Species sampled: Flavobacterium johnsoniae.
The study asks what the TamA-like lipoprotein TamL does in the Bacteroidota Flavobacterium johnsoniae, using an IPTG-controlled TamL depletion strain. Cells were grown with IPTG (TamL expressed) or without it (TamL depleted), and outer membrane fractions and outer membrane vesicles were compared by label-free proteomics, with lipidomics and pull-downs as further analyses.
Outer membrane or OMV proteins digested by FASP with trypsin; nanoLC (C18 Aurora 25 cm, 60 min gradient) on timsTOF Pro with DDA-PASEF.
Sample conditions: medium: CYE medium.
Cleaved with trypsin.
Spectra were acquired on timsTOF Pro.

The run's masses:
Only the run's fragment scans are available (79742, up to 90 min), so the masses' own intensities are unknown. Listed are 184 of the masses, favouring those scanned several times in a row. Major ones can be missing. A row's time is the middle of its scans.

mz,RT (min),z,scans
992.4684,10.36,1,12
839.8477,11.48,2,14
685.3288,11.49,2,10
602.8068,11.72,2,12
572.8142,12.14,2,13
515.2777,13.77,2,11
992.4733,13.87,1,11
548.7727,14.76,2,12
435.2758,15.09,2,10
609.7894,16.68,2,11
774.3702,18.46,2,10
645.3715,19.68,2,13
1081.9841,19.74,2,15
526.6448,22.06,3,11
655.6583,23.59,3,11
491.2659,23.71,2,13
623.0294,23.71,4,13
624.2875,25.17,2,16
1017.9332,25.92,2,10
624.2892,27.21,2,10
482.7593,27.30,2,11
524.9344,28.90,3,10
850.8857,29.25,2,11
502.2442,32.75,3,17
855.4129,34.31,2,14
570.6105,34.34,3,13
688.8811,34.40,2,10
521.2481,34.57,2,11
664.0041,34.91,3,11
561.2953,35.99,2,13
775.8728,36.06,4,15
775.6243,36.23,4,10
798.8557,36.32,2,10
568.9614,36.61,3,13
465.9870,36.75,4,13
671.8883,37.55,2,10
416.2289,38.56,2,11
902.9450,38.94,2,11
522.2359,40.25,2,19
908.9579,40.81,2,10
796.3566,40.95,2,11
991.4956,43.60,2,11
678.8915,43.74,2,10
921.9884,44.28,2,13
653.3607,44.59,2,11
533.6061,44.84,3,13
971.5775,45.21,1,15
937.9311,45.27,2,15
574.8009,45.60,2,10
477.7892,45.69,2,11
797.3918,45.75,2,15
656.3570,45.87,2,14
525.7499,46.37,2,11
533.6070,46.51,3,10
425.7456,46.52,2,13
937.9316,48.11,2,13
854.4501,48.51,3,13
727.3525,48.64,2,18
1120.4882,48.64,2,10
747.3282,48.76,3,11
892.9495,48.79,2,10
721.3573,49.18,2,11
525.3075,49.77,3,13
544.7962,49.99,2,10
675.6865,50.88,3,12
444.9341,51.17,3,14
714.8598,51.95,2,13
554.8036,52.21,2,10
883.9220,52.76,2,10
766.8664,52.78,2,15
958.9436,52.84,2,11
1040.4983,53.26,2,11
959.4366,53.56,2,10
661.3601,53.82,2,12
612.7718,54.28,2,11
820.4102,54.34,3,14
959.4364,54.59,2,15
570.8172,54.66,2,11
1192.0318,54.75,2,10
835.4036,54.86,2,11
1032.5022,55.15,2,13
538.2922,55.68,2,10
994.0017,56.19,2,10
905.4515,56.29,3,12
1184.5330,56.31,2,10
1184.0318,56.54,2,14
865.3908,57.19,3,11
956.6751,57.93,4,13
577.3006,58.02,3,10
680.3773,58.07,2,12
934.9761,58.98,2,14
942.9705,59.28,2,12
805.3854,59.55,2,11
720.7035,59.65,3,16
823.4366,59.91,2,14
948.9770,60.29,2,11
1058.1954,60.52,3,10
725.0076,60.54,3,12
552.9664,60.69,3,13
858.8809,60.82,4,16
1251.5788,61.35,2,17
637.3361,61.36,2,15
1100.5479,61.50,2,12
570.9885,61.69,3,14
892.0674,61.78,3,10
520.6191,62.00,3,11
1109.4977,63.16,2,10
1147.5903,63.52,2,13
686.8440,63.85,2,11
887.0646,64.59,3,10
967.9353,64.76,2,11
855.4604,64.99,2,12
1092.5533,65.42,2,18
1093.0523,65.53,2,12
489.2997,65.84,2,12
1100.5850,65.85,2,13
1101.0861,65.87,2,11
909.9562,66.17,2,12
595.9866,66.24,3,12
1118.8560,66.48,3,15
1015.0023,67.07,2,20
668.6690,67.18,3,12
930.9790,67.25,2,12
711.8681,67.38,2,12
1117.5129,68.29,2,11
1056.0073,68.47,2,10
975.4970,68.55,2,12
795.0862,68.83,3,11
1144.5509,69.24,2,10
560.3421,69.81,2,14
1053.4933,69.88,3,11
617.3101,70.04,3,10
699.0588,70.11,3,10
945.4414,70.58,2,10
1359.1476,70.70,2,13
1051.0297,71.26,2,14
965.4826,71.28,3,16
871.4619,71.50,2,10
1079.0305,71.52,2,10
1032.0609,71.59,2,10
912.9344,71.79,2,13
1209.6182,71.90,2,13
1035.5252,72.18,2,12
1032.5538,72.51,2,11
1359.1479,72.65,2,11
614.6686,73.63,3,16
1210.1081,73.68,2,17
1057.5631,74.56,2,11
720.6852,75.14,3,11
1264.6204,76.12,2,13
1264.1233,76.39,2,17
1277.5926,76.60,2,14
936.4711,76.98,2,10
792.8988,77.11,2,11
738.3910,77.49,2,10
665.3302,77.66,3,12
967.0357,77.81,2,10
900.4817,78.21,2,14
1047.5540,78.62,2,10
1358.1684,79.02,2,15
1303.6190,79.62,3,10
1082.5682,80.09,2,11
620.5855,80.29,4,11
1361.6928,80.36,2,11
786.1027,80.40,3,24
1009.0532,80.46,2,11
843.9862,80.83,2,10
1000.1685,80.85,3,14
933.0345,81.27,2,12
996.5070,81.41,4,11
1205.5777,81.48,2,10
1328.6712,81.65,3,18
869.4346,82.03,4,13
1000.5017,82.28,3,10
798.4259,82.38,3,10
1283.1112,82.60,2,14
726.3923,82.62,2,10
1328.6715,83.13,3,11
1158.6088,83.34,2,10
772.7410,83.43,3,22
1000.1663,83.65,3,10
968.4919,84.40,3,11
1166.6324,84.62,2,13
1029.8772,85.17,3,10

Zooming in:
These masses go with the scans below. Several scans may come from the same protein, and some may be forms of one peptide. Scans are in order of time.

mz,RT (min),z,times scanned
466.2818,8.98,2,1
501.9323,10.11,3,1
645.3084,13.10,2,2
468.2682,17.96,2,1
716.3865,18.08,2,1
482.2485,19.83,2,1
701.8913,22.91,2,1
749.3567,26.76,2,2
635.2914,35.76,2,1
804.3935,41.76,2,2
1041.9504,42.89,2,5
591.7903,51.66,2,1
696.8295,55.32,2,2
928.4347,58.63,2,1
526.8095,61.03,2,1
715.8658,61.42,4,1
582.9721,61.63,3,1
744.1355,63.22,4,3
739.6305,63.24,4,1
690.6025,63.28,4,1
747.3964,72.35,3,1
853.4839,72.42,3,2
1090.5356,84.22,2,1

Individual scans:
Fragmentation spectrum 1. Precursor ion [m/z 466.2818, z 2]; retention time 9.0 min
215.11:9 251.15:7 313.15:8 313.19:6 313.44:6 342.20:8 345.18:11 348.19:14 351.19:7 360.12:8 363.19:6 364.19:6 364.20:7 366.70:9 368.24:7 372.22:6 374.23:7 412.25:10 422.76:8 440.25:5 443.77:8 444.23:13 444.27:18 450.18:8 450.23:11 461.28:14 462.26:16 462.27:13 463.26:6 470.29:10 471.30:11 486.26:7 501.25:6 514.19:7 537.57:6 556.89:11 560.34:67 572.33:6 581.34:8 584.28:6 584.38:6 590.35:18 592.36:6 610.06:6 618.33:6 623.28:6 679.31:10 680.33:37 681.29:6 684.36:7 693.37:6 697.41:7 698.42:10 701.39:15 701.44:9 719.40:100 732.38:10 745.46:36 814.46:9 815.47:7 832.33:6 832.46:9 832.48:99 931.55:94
Peak assignments: [(719.40, "y6"), (832.48, "y7"), (931.55, "precursor"), (590.35, "y5"), (462.26, "y4"), (701.39, "y6-H2O"), (345.18, "y3-H2O"), (470.29, "b4"), (698.42, "b6"), (814.46, "y7-H2O"), (342.20, "b3"), (486.26, "internal EKVE"), (351.19, "y6-H2O^2+"), (572.33, "y5-H2O"), (363.19, "y3")]
Best hit: VLEKVESK (moderate); else VIEKVESK (very low)
From: Cytosine-specific methyltransferase (Fjoh_0652, A5FM76)

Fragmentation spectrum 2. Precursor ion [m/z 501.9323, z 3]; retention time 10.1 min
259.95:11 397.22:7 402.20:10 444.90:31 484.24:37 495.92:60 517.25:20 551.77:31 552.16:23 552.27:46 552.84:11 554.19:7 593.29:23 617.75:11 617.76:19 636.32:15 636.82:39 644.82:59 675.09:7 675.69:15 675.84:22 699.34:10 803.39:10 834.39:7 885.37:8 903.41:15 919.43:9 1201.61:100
Peak assignments: [(1201.61, "y10"), (495.92, "precursor-H2O^3+"), (644.82, "y11^2+"), (551.77, "y9^2+"), (402.20, "y6^2+"), (803.39, "y6"), (699.34, "y5-NH3")]
Best hit: SKSVALDSC[Carbamidomethyl]PQRR (high)
From: Small ribosomal subunit protein uS12 (rpsL, A5FMY5)

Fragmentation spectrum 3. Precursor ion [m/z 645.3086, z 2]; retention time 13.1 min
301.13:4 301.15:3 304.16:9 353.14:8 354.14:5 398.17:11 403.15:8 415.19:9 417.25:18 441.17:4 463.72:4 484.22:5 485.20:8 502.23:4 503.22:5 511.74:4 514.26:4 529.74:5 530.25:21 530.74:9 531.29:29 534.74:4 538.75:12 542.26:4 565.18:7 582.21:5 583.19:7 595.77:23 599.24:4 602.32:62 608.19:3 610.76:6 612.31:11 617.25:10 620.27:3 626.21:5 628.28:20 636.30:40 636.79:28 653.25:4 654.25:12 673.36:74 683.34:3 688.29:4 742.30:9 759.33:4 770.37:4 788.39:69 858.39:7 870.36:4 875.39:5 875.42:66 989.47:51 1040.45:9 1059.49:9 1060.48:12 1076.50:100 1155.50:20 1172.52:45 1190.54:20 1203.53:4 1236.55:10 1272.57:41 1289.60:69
Peak assignments: [(1076.50, "y10"), (673.36, "y6"), (788.39, "y7"), (1289.60, "precursor"), (875.42, "y8"), (602.32, "y5"), (989.47, "y9"), (636.30, "precursor-H2O^2+"), (531.29, "y4"), (636.79, "precursor-NH3^2+"), (595.77, "y11^2+"), (1190.54, "y11"), (417.25, "y3"), (538.75, "y10^2+"), (398.17, "b4-NH3"), (617.25, "b6"), (742.30, "b8-NH3"), (415.19, "b4"), (304.16, "y2"), (485.20, "b5-NH3"), (403.15, "internal NSNS"), (858.39, "y8-NH3"), (484.22, "b5-H2O"), (529.74, "y10-H2O^2+"), (514.26, "y4-NH3"), (770.37, "y7-H2O"), (599.24, "b6-H2O"), (759.33, "b8"), (688.29, "b7"), (502.23, "b5"), (301.15, "b3")]
Best hit: VNSNSDAANLER (very high)
From: TonB-dependent siderophore receptor (Fjoh_4221, A5FC34)

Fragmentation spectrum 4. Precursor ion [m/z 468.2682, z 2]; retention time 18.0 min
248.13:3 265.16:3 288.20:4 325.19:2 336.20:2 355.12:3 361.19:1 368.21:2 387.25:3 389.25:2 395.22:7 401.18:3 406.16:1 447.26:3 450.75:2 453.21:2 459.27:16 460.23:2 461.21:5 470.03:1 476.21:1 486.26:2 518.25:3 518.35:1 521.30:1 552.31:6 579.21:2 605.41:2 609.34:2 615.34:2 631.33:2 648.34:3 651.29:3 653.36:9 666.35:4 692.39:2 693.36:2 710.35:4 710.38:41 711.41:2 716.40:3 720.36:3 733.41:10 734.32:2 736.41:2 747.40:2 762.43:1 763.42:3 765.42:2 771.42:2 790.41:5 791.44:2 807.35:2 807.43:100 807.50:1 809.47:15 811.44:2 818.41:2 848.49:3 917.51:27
Peak assignments: [(807.43, "y7"), (710.38, "y6"), (459.27, "precursor-H2O^2+"), (653.36, "y5"), (395.22, "y7-H2O^2+"), (552.31, "y4"), (790.41, "y7-NH3"), (288.20, "y2"), (648.34, "b6"), (265.16, "b3-H2O"), (693.36, "y6-NH3"), (389.25, "y3"), (692.39, "y6-H2O")]
Best hit: KPGTYTIR (very high)
From: TonB-dependent siderophore receptor (Fjoh_4221, A5FC34)

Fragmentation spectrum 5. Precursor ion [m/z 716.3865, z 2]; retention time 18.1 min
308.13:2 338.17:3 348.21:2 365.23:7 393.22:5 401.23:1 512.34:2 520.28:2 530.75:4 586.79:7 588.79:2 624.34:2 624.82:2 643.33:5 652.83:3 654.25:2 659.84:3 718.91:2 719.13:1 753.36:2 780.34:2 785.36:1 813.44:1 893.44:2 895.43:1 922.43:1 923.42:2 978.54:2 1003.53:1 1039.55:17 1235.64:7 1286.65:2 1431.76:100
Peak assignments: [(1431.76, "precursor"), (1039.55, "y9"), (365.23, "a4"), (586.79, "b11^2+"), (393.22, "b4"), (643.33, "b12^2+"), (659.84, "y12^2+"), (520.28, "y9^2+"), (813.44, "y7"), (922.43, "b9")]
Best hit: IAAHPESESHILK (very high)
From: Quinolinate synthase (nadA, A5FCK1)

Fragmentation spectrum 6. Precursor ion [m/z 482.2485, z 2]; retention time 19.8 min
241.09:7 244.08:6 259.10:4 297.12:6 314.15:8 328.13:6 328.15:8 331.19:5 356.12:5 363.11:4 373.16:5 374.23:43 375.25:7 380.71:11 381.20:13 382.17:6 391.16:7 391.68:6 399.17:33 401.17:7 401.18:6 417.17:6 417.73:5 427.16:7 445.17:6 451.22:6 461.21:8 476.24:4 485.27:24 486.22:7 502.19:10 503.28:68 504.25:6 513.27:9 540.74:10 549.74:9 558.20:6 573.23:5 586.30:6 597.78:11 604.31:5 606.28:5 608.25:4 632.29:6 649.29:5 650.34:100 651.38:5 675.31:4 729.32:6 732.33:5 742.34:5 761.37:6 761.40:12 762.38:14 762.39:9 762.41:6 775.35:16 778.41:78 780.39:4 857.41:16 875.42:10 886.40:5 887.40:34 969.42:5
Peak assignments: [(650.34, "y6"), (778.41, "y7"), (503.28, "y5"), (374.23, "y4"), (485.27, "y5-H2O"), (380.71, "y7-H2O^2+"), (875.42, "y8-NH3"), (314.15, "b3"), (461.21, "b4"), (391.16, "internal FEGG"), (297.12, "b3-NH3"), (761.37, "y7-NH3"), (573.23, "b5-NH3")]
Best hit: ANQFEGGIK (very high)
From: TonB-dependent siderophore receptor (Fjoh_4221, A5FC34)

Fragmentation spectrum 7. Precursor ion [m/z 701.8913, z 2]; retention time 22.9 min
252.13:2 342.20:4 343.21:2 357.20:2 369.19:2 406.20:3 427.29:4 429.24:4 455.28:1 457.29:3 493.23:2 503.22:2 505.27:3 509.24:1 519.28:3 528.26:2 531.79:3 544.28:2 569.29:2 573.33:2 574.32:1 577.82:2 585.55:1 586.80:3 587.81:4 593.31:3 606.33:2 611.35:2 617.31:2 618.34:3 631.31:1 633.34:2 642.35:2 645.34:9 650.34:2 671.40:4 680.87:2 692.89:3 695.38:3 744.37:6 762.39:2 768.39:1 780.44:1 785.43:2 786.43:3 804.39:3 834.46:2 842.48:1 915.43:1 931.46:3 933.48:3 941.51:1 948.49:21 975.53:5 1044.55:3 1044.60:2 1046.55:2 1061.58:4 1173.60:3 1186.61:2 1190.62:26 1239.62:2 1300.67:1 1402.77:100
Peak assignments: [(1402.77, "precursor"), (1190.62, "y10"), (948.49, "y8"), (645.34, "y11^2+"), (429.24, "y4"), (1061.58, "y9"), (427.29, "a4"), (342.20, "b3"), (618.34, "b5"), (1173.60, "y10-NH3"), (586.80, "y10-H2O^2+"), (931.46, "y8-NH3"), (593.31, "b10^2+"), (1044.55, "y9-NH3"), (785.43, "y7"), (1239.62, "b11-NH3"), (455.28, "b4"), (768.39, "y7-NH3"), (842.48, "b7-H2O")]
Best hit: LVEIYNKNPNAK (very high)
From: Quinolinate synthase (nadA, A5FCK1)

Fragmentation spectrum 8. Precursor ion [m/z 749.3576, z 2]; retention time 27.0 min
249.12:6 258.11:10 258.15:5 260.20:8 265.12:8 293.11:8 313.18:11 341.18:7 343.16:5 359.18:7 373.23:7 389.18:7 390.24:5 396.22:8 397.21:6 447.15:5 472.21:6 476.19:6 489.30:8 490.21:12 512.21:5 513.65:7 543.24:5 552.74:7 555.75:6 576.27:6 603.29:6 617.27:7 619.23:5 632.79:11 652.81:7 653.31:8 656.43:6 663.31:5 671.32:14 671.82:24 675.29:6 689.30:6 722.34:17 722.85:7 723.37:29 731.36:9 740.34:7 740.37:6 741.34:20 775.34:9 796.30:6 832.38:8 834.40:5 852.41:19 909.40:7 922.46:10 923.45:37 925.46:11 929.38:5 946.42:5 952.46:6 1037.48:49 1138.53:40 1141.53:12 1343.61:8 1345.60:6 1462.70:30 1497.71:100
Peak assignments: [(1497.71, "precursor"), (923.45, "y8"), (723.37, "y6"), (852.41, "y7"), (671.32, "y12^2+"), (258.11, "internal AQ[Deamidated]G"), (775.34, "b8"), (832.38, "b9"), (260.20, "y2"), (341.18, "b4-H2O"), (740.34, "precursor-H2O^2+"), (929.38, "b10-NH3"), (834.40, "y7-H2O"), (946.42, "b10"), (258.15, "b3")]
Best hit: VGTTTDAQ[Deamidated]GNYEIK (very high)
From: TonB-dependent siderophore receptor (Fjoh_4221, A5FC34)

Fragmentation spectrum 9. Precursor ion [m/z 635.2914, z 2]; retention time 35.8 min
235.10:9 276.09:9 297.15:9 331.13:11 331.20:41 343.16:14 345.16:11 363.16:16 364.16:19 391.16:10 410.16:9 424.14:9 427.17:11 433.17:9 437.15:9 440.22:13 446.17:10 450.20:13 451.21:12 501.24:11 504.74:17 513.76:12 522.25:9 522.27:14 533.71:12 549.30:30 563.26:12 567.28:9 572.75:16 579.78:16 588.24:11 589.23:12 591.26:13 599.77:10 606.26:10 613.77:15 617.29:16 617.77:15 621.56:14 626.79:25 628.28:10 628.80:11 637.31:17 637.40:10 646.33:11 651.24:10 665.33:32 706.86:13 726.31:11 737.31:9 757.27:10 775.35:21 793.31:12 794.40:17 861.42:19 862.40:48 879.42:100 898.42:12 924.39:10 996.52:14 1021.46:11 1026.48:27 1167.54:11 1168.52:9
Peak assignments: [(879.42, "y8"), (862.40, "y8-NH3"), (331.20, "y3"), (549.30, "y5"), (1026.48, "y9"), (626.79, "precursor-NH3^2+"), (775.35, "y7-NH3"), (861.42, "y8-H2O"), (504.74, "y9-H2O^2+"), (440.22, "y8^2+"), (591.26, "y11-NH3^2+"), (589.23, "b6-NH3"), (513.76, "y9^2+"), (646.33, "y6-H2O"), (588.24, "b6-H2O"), (599.77, "y11^2+"), (606.26, "b6"), (391.16, "b4")]
Best hit: AGDFSQN[Deamidated]AFSPK (high)
From: TonB-dependent siderophore receptor (Fjoh_4221, A5FC34)

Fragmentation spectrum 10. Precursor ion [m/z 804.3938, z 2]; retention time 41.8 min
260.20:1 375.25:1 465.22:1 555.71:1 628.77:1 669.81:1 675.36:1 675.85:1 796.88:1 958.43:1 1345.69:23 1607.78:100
Peak assignments: [(1607.78, "precursor"), (1345.69, "y12"), (958.43, "b8"), (260.20, "y2")]
Best hit: FDPERANQFEGGIK (low)
From: TonB-dependent siderophore receptor (Fjoh_4221, A5FC34), if the peptide is right

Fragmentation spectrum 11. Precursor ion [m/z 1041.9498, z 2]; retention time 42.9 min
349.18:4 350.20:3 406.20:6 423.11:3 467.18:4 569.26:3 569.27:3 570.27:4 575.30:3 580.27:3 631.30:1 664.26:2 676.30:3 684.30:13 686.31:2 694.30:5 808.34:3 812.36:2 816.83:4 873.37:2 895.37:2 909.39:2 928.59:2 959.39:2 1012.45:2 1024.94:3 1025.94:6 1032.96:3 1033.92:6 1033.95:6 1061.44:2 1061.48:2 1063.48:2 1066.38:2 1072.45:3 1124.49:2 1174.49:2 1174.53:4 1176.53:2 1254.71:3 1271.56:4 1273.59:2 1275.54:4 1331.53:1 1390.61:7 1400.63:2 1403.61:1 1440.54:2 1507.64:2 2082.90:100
Peak assignments: [(2082.90, "precursor"), (684.30, "y6"), (406.20, "y4"), (694.30, "b6"), (1275.54, "y11"), (1271.56, "b11"), (349.18, "y3"), (467.18, "internal N[Deamidated]TSY"), (580.27, "b5"), (808.34, "b7"), (569.27, "y5"), (1032.96, "precursor-H2O^2+"), (676.30, "b6-H2O"), (909.39, "b8"), (1124.49, "b10"), (1174.49, "y10"), (686.31, "y12-H2O^2+"), (812.36, "y7")]
Best hit: LN[Deamidated]TSYNNTNTFQDYGSSR (moderate); else LNTSYN[Deamidated]NTNTFQDYGSSR (very low)
From: TonB-dependent siderophore receptor (Fjoh_4221, A5FC34)

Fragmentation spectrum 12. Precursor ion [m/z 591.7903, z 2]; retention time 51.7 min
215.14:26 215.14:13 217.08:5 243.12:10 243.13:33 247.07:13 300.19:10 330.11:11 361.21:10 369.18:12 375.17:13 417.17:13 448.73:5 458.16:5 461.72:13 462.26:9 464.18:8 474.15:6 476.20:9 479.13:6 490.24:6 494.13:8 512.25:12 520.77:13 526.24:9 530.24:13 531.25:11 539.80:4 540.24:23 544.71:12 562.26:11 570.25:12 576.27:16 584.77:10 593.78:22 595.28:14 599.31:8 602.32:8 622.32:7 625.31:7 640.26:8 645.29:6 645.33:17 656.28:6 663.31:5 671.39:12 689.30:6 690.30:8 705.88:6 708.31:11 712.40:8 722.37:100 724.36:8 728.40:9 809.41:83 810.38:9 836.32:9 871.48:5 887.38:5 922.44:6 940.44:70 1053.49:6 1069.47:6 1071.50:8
Peak assignments: [(722.37, "y6"), (809.41, "y7"), (940.44, "y8"), (243.13, "b2"), (215.14, "a2"), (540.24, "b5-H2O"), (461.72, "y8-H2O^2+"), (526.24, "y9-H2O^2+"), (462.26, "y4"), (625.31, "y5"), (1069.47, "y9"), (922.44, "y8-H2O")]
Best hit: LEMSPYDLSK (very high)
From: Translation initiation factor IF-1 (infA, A5FN00)

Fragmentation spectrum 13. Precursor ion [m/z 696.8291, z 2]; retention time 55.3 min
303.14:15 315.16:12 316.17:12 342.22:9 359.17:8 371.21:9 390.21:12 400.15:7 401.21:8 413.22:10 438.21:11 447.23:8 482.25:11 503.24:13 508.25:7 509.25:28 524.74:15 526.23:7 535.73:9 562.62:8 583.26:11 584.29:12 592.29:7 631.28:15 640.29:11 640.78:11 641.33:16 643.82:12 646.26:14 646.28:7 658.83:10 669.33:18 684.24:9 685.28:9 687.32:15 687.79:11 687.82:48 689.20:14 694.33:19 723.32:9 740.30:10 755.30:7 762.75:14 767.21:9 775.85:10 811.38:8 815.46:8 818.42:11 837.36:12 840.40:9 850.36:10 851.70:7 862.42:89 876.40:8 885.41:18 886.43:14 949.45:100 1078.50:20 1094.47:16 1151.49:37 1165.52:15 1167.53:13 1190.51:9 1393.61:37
Peak assignments: [(949.45, "y8"), (862.42, "y7"), (687.82, "precursor-H2O^2+"), (1078.50, "y9"), (694.33, "y5"), (885.41, "b8"), (631.28, "y11-H2O^2+"), (1165.52, "y10"), (315.16, "b3"), (583.26, "y10^2+"), (640.29, "y11^2+"), (508.25, "y4")]
Best hit: INSESPAWAFDR (very high)
From: DUF4254 domain-containing protein (SAMN05444388_101901, A0A1M6PUS6)

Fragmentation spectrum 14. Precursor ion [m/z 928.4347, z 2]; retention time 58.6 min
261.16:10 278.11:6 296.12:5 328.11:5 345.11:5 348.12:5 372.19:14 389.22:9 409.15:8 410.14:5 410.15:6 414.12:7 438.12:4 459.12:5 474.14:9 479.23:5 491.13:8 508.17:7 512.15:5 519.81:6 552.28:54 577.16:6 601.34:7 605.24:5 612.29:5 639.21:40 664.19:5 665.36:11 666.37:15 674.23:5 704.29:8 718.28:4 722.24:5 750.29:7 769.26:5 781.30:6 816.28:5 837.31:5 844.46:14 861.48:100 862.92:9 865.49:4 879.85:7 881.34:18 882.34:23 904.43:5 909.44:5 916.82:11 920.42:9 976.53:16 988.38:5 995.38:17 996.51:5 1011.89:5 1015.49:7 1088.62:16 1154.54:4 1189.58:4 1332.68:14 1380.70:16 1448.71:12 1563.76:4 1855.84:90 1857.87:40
Peak assignments: [(861.48, "y7"), (552.28, "y4"), (639.21, "b5"), (881.34, "b7"), (995.38, "b8"), (1088.62, "y9"), (1332.68, "y11"), (372.19, "y3-NH3"), (844.46, "y7-NH3"), (665.36, "y5"), (261.16, "y2"), (474.14, "internal NDDE"), (389.22, "y3"), (862.92, "y14^2+"), (409.15, "b3"), (508.17, "internal YNDD"), (601.34, "internal PVLYQ")]
Best hit: MYNDDELNPVLYQNK (very high)
From: DUF4254 domain-containing protein (SAMN05444388_101901, A0A1M6PUS6)

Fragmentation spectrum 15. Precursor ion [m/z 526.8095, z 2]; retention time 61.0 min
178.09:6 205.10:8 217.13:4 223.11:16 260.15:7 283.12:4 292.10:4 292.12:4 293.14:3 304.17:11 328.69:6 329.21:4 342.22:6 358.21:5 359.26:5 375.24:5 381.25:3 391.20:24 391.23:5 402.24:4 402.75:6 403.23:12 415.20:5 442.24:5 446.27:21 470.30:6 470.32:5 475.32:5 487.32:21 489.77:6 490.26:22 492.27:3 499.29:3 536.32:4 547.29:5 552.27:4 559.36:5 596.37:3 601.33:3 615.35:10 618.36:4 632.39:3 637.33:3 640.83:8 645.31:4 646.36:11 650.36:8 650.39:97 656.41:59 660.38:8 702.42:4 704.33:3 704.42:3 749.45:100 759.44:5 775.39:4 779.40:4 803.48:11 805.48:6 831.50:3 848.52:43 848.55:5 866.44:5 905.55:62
Peak assignments: [(749.45, "y6"), (650.39, "y5"), (905.55, "y8"), (848.52, "y7"), (391.20, "internal VYQ"), (490.26, "internal VVYQ"), (487.32, "y4"), (403.23, "b4"), (304.17, "b3"), (205.10, "b2"), (470.30, "y4-NH3"), (375.24, "a4"), (359.26, "y3"), (831.50, "y7-NH3")]
Best hit: FGVVYQVIK (very high)
From: TonB-dependent siderophore receptor (Fjoh_4221, A5FC34)

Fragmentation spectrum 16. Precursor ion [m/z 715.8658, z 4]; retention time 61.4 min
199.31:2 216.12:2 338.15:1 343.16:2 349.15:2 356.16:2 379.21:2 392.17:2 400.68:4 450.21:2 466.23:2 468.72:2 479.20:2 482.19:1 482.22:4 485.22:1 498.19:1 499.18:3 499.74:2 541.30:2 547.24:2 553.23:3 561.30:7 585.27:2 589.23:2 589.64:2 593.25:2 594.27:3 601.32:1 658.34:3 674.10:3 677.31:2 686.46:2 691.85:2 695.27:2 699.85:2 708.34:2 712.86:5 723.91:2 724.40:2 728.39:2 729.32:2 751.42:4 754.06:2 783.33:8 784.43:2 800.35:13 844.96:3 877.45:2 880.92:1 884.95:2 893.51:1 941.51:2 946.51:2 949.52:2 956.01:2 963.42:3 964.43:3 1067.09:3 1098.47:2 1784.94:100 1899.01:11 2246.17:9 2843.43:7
Peak assignments: [(1784.94, "y16"), (800.35, "b8"), (2246.17, "y20"), (783.33, "b8-NH3"), (751.42, "y13^2+"), (964.43, "b9 13C"), (963.42, "b9"), (499.18, "b5-NH3"), (686.46, "y6"), (729.32, "b7"), (949.52, "y17^2+")]
Best hit: TNGNEVNAYIPGEGHNLQEHSIVLVR (high)
From: Small ribosomal subunit protein uS12 (rpsL, A5FMY5)

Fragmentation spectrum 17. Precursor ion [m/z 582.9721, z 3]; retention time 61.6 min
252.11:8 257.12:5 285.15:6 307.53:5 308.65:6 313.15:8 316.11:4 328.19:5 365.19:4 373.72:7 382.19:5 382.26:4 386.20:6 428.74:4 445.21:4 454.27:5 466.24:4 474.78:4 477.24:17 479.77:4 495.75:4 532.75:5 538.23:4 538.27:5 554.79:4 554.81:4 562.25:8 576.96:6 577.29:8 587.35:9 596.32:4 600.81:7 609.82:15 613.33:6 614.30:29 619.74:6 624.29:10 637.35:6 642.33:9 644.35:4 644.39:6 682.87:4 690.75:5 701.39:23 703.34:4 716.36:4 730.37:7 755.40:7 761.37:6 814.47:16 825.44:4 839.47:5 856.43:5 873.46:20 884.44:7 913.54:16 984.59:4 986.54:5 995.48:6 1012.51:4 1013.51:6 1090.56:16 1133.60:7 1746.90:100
Peak assignments: [(1746.90, "precursor"), (614.30, "y5"), (873.46, "b8"), (477.24, "y4"), (577.29, "precursor-NH3^3+"), (730.37, "y13-NH3^2+"), (1133.60, "b10"), (644.39, "b5"), (576.96, "precursor-H2O^3+"), (761.37, "y6"), (856.43, "b8-NH3"), (986.54, "b9")]
Best hit: NRFLIGGDLFHSTNR (high)
From: TonB-dependent siderophore receptor (Fjoh_4221, A5FC34)

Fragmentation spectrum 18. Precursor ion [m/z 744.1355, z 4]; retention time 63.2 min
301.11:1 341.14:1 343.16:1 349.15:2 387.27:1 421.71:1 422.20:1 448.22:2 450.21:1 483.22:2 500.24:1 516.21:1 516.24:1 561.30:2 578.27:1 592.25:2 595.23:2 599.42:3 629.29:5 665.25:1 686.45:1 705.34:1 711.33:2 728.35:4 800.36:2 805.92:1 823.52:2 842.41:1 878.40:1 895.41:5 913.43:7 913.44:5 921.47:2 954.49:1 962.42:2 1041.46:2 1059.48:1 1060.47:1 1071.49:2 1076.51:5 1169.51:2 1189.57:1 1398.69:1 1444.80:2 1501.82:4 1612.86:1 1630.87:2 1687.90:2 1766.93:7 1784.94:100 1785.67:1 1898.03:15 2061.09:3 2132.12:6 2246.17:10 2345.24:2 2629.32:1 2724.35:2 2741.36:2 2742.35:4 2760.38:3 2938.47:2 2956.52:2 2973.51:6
Compared with scan 16, the neutral mass is about 113.08 Da heavier. Shared peaks include that scan's y6, y16 and y20. Shifted by that mass: that scan's b7 to 842.41 (b8 here), b8 to 913.44 (b9 here), b9 to 1076.51 (b10 here).
Peak assignments: [(1784.94, "y16"), (1898.03, "y17"), (2246.17, "y20"), (1766.93, "y16-H2O"), (2973.51, "precursor"), (2132.12, "y19"), (913.44, "b9"), (1076.51, "b10"), (895.41, "b9-H2O"), (629.29, "b6"), (728.35, "b7"), (1501.82, "y13"), (2742.35, "y25-NH3"), (2061.09, "y18"), (599.42, "y5"), (823.52, "y7"), (1687.90, "y15"), (483.22, "b5-NH3"), (2345.24, "y21"), (592.25, "internal PGEGHN"), (349.15, "internal NAY"), (1444.80, "y12"), (711.33, "b7-NH3"), (2741.36, "y25-H2O"), (448.22, "internal VNAY"), (1630.87, "y14"), (686.45, "y6"), (1189.57, "b11"), (842.41, "b8"), (387.27, "y3"), (1059.48, "b10-NH3"), (343.16, "internal NEV"), (1612.86, "y14-H2O"), (500.24, "b5")]
Best hit: LTNGNEVNAYIPGEGHNLQEHSIVLVR (very high)
From: Small ribosomal subunit protein uS12 (rpsL, A5FMY5)

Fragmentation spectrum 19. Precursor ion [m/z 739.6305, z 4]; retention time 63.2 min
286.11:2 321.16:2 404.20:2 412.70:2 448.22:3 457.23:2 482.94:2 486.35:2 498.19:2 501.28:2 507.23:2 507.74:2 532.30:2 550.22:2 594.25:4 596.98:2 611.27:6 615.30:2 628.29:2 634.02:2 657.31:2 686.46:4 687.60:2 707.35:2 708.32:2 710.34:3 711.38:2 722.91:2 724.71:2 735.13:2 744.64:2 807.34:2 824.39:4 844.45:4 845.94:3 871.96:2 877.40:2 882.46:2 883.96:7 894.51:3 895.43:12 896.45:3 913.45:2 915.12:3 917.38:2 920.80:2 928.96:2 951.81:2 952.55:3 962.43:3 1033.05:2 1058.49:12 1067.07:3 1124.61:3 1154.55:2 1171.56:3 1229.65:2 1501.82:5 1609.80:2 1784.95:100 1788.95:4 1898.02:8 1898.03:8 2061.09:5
Peak assignments: [(1784.95, "y16"), (1058.49, "b10"), (895.43, "b9"), (1898.03, "y17"), (883.96, "y16-H2O^2+"), (1501.82, "y13"), (2061.09, "y18"), (824.39, "b8"), (844.45, "y15^2+"), (686.46, "y6"), (594.25, "b6-NH3"), (448.22, "internal VNAY"), (710.34, "b7"), (1171.56, "b11"), (952.55, "y8"), (711.38, "y19^3+"), (735.13, "precursor-H2O^4+"), (877.40, "b9-H2O"), (1154.55, "b11-NH3"), (722.91, "y12^2+"), (486.35, "y4"), (882.46, "y24^3+"), (532.30, "y9-NH3^2+"), (501.28, "y13^3+")]
Best hit: LT[Dehydrated]NGNEVNAYIPGEGHNLQEHSIVLVR (very low); else LTNGNE[Dehydrated]VNAYIPGEGHNLQEHSIVLVR (very low)
From: Small ribosomal subunit protein uS12 (rpsL, A5FMY5), if the peptide is right

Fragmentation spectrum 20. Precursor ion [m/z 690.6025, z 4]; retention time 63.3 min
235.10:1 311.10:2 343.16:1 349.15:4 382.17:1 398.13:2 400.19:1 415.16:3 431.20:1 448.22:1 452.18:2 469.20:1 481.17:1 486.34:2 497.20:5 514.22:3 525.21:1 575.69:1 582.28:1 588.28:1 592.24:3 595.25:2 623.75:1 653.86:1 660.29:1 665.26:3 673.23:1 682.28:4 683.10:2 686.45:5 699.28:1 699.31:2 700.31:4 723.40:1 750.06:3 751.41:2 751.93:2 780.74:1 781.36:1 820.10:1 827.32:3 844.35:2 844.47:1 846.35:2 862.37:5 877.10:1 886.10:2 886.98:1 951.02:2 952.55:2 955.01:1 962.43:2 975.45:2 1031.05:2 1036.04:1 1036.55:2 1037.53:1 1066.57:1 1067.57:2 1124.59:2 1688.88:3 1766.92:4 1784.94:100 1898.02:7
Against scan 16, the neutral mass is about 101.05 Da lighter. Recurring here: scan 16's y6, y13^2+ and y16. Moved by the same mass: that scan's b8 to 699.31 (b7 here), b9 to 862.37 (b8 here).
Peak assignments: [(1784.94, "y16"), (1898.02, "y17"), (497.20, "b5-NH3"), (686.45, "y6"), (862.37, "b8"), (682.28, "b7-NH3"), (1766.92, "y16-H2O"), (349.15, "internal NAY"), (415.16, "b4"), (514.22, "b5"), (751.41, "y13^2+"), (699.31, "b7"), (398.13, "b4-NH3"), (1031.05, "y18^2+"), (952.55, "y8"), (975.45, "b9"), (486.34, "y4"), (844.35, "b8-H2O"), (448.22, "internal VNAY"), (1066.57, "y19^2+")]
Best hit: NGNEVNAYIPGEGHNLQEHSIVLVR (high)
From: Small ribosomal subunit protein uS12 (rpsL, A5FMY5)

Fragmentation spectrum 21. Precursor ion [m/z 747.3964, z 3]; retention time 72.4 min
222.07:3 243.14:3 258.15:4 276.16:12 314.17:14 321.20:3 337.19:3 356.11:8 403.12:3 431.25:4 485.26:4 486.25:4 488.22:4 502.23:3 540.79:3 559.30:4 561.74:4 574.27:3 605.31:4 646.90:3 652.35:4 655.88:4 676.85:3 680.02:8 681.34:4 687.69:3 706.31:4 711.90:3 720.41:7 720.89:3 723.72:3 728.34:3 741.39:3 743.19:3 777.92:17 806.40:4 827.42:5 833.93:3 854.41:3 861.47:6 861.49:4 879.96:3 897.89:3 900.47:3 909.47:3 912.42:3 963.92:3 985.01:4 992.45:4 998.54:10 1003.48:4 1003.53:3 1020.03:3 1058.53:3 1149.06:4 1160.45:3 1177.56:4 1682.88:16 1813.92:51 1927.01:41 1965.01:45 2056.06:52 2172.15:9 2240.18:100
Peak assignments: [(2240.18, "precursor"), (2056.06, "y17"), (1813.92, "y15"), (1965.01, "b17"), (1927.01, "y16"), (777.92, "y13^2+"), (1682.88, "y14"), (314.17, "b3"), (276.16, "y2"), (998.54, "y8"), (720.41, "y12^2+"), (655.88, "y11^2+"), (861.49, "y7"), (431.25, "y7^2+"), (258.15, "y2-H2O"), (488.22, "internal IMQD"), (681.34, "b12-H2O^2+"), (723.72, "y18^3+"), (741.39, "precursor-H2O^3+"), (711.90, "y12-NH3^2+"), (1020.03, "y17-NH3^2+"), (502.23, "internal EIMQ"), (912.42, "b8-H2O")]
Best hit: ALEIMQDEIAKHPLFIDTR (very high)
From: Mechanosensitive ion channel (SAMN05444388_10437, A0A1M5M3Q8)

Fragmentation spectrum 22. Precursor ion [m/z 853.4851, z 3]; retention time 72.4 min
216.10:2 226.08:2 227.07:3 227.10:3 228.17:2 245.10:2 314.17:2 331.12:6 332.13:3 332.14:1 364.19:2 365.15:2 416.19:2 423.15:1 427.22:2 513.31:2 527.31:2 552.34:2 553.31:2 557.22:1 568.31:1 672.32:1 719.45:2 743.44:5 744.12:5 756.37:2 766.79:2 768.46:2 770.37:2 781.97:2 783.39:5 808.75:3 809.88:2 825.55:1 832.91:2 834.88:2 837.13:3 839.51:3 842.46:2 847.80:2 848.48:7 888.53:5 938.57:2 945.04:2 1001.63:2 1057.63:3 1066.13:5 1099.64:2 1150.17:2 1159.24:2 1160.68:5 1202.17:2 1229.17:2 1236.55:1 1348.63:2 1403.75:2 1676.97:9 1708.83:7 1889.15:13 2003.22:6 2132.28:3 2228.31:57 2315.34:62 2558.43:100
Peak assignments: [(2558.43, "precursor"), (2315.34, "y20"), (2228.31, "y19"), (1889.15, "y16"), (1676.97, "y14"), (331.12, "b3"), (1066.13, "y18^2+"), (783.39, "b7"), (888.53, "y15^2+"), (743.44, "y19^3+"), (1057.63, "y18-NH3^2+"), (847.80, "precursor-NH3^3+"), (1001.63, "y17^2+"), (216.10, "a2"), (226.08, "b2-H2O"), (427.22, "internal SPEI"), (552.34, "internal PEILV"), (781.97, "y13^2+"), (513.31, "y4"), (314.17, "internal IEA"), (557.22, "b5"), (825.55, "y7")]
Best hit: NESPEILVNEPLRIEALKPIQR (high)
From: Quinolinate synthase (nadA, A5FCK1)

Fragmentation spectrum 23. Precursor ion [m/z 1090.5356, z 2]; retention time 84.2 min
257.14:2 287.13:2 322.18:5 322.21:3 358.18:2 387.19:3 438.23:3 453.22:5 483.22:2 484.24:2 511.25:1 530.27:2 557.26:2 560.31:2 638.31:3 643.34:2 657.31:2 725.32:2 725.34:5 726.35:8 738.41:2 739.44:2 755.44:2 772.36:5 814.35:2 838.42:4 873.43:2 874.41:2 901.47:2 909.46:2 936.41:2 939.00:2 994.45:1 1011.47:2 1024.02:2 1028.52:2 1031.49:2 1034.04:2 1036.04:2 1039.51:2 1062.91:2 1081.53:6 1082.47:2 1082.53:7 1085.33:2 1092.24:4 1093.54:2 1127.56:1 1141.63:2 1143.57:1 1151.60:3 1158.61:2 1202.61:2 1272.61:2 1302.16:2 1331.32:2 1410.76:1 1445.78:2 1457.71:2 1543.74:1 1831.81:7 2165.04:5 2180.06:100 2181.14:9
Peak assignments: [(2180.06, "precursor"), (1081.53, "precursor-H2O^2+"), (453.22, "y3"), (322.18, "y2"), (772.36, "b7"), (725.34, "y6"), (838.42, "y7"), (1151.60, "y10"), (638.31, "y5"), (909.46, "y8"), (657.31, "b6"), (287.13, "b3"), (1011.47, "b10-H2O"), (511.25, "b5-H2O")]
Best hit: QSAIEQDGSIIEALSNAMFR (very high)
From: Translation initiation factor IF-1 (infA, A5FN00)

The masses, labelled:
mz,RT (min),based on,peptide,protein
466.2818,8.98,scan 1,VLEKVESK (I or L uncertain),Cytosine-specific methyltransferase (A5FM76)
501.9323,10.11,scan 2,SKSVALDSC[Carbamidomethyl]PQRR,rpsL
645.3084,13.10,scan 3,VNSNSDAANLER,TonB-dependent siderophore receptor (A5FC34)
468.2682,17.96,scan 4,KPGTYTIR,TonB-dependent siderophore receptor (A5FC34)
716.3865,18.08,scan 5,IAAHPESESHILK,nadA
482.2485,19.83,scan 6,ANQFEGGIK,TonB-dependent siderophore receptor (A5FC34)
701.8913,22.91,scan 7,LVEIYNKNPNAK,nadA
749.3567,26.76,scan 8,VGTTTDAQ[Deamidated]GNYEIK,TonB-dependent siderophore receptor (A5FC34)
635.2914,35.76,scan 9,AGDFSQN[Deamidated]AFSPK,TonB-dependent siderophore receptor (A5FC34)
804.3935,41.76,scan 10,FDPERANQFEGGIK (uncertain),"TonB-dependent siderophore receptor (A5FC34), if the peptide is right"
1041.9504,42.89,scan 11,LN[Deamidated]TSYNNTNTFQDYGSSR (site uncertain),TonB-dependent siderophore receptor (A5FC34)
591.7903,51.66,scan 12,LEMSPYDLSK,infA
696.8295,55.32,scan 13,INSESPAWAFDR,DUF4254 domain-containing protein (A0A1M6PUS6)
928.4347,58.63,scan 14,MYNDDELNPVLYQNK,DUF4254 domain-containing protein (A0A1M6PUS6)
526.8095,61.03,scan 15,FGVVYQVIK,TonB-dependent siderophore receptor (A5FC34)
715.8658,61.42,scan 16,TNGNEVNAYIPGEGHNLQEHSIVLVR,rpsL
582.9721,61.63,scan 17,NRFLIGGDLFHSTNR,TonB-dependent siderophore receptor (A5FC34)
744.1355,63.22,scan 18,LTNGNEVNAYIPGEGHNLQEHSIVLVR,rpsL
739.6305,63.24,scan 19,LT[Dehydrated]NGNEVNAYIPGEGHNLQEHSIVLVR (only a guess),"rpsL, if the peptide is right"
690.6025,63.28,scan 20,NGNEVNAYIPGEGHNLQEHSIVLVR,rpsL
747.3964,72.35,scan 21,ALEIMQDEIAKHPLFIDTR,Mechanosensitive ion channel (A0A1M5M3Q8)
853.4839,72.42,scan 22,NESPEILVNEPLRIEALKPIQR,nadA
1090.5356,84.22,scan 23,QSAIEQDGSIIEALSNAMFR,infA

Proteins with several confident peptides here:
- Scans 2, 16, 18 and 20: 4 peptides of Small ribosomal subunit protein uS12 (rpsL, A5FMY5). These scans cover residues 19-31 and 57-83 of its 127 residues. Scan 19 may belong here too.
- Scans 3, 4, 6, 8, 9, 11, 15 and 17: 8 peptides of TonB-dependent siderophore receptor (Fjoh_4221, A5FC34). These scans cover residues 53-66, 69-76, 206-217, 285-302, 450-464, 553-573 and 610-618 of its 795 residues. Scan 10 may belong here too.
- Scans 5, 7 and 22: 3 peptides of Quinolinate synthase (nadA, A5FCK1). These scans cover residues 183-207 and 284-305 of its 310 residues.
- Scans 12 and 23: 2 peptides of Translation initiation factor IF-1 (infA, A5FN00). These scans cover residues 4-23 and 55-64 of its 71 residues.
- Scans 13 and 14: 2 peptides of DUF4254 domain-containing protein (SAMN05444388_101901, A0A1M6PUS6). These scans cover residues 107-118 and 186-200 of its 201 residues.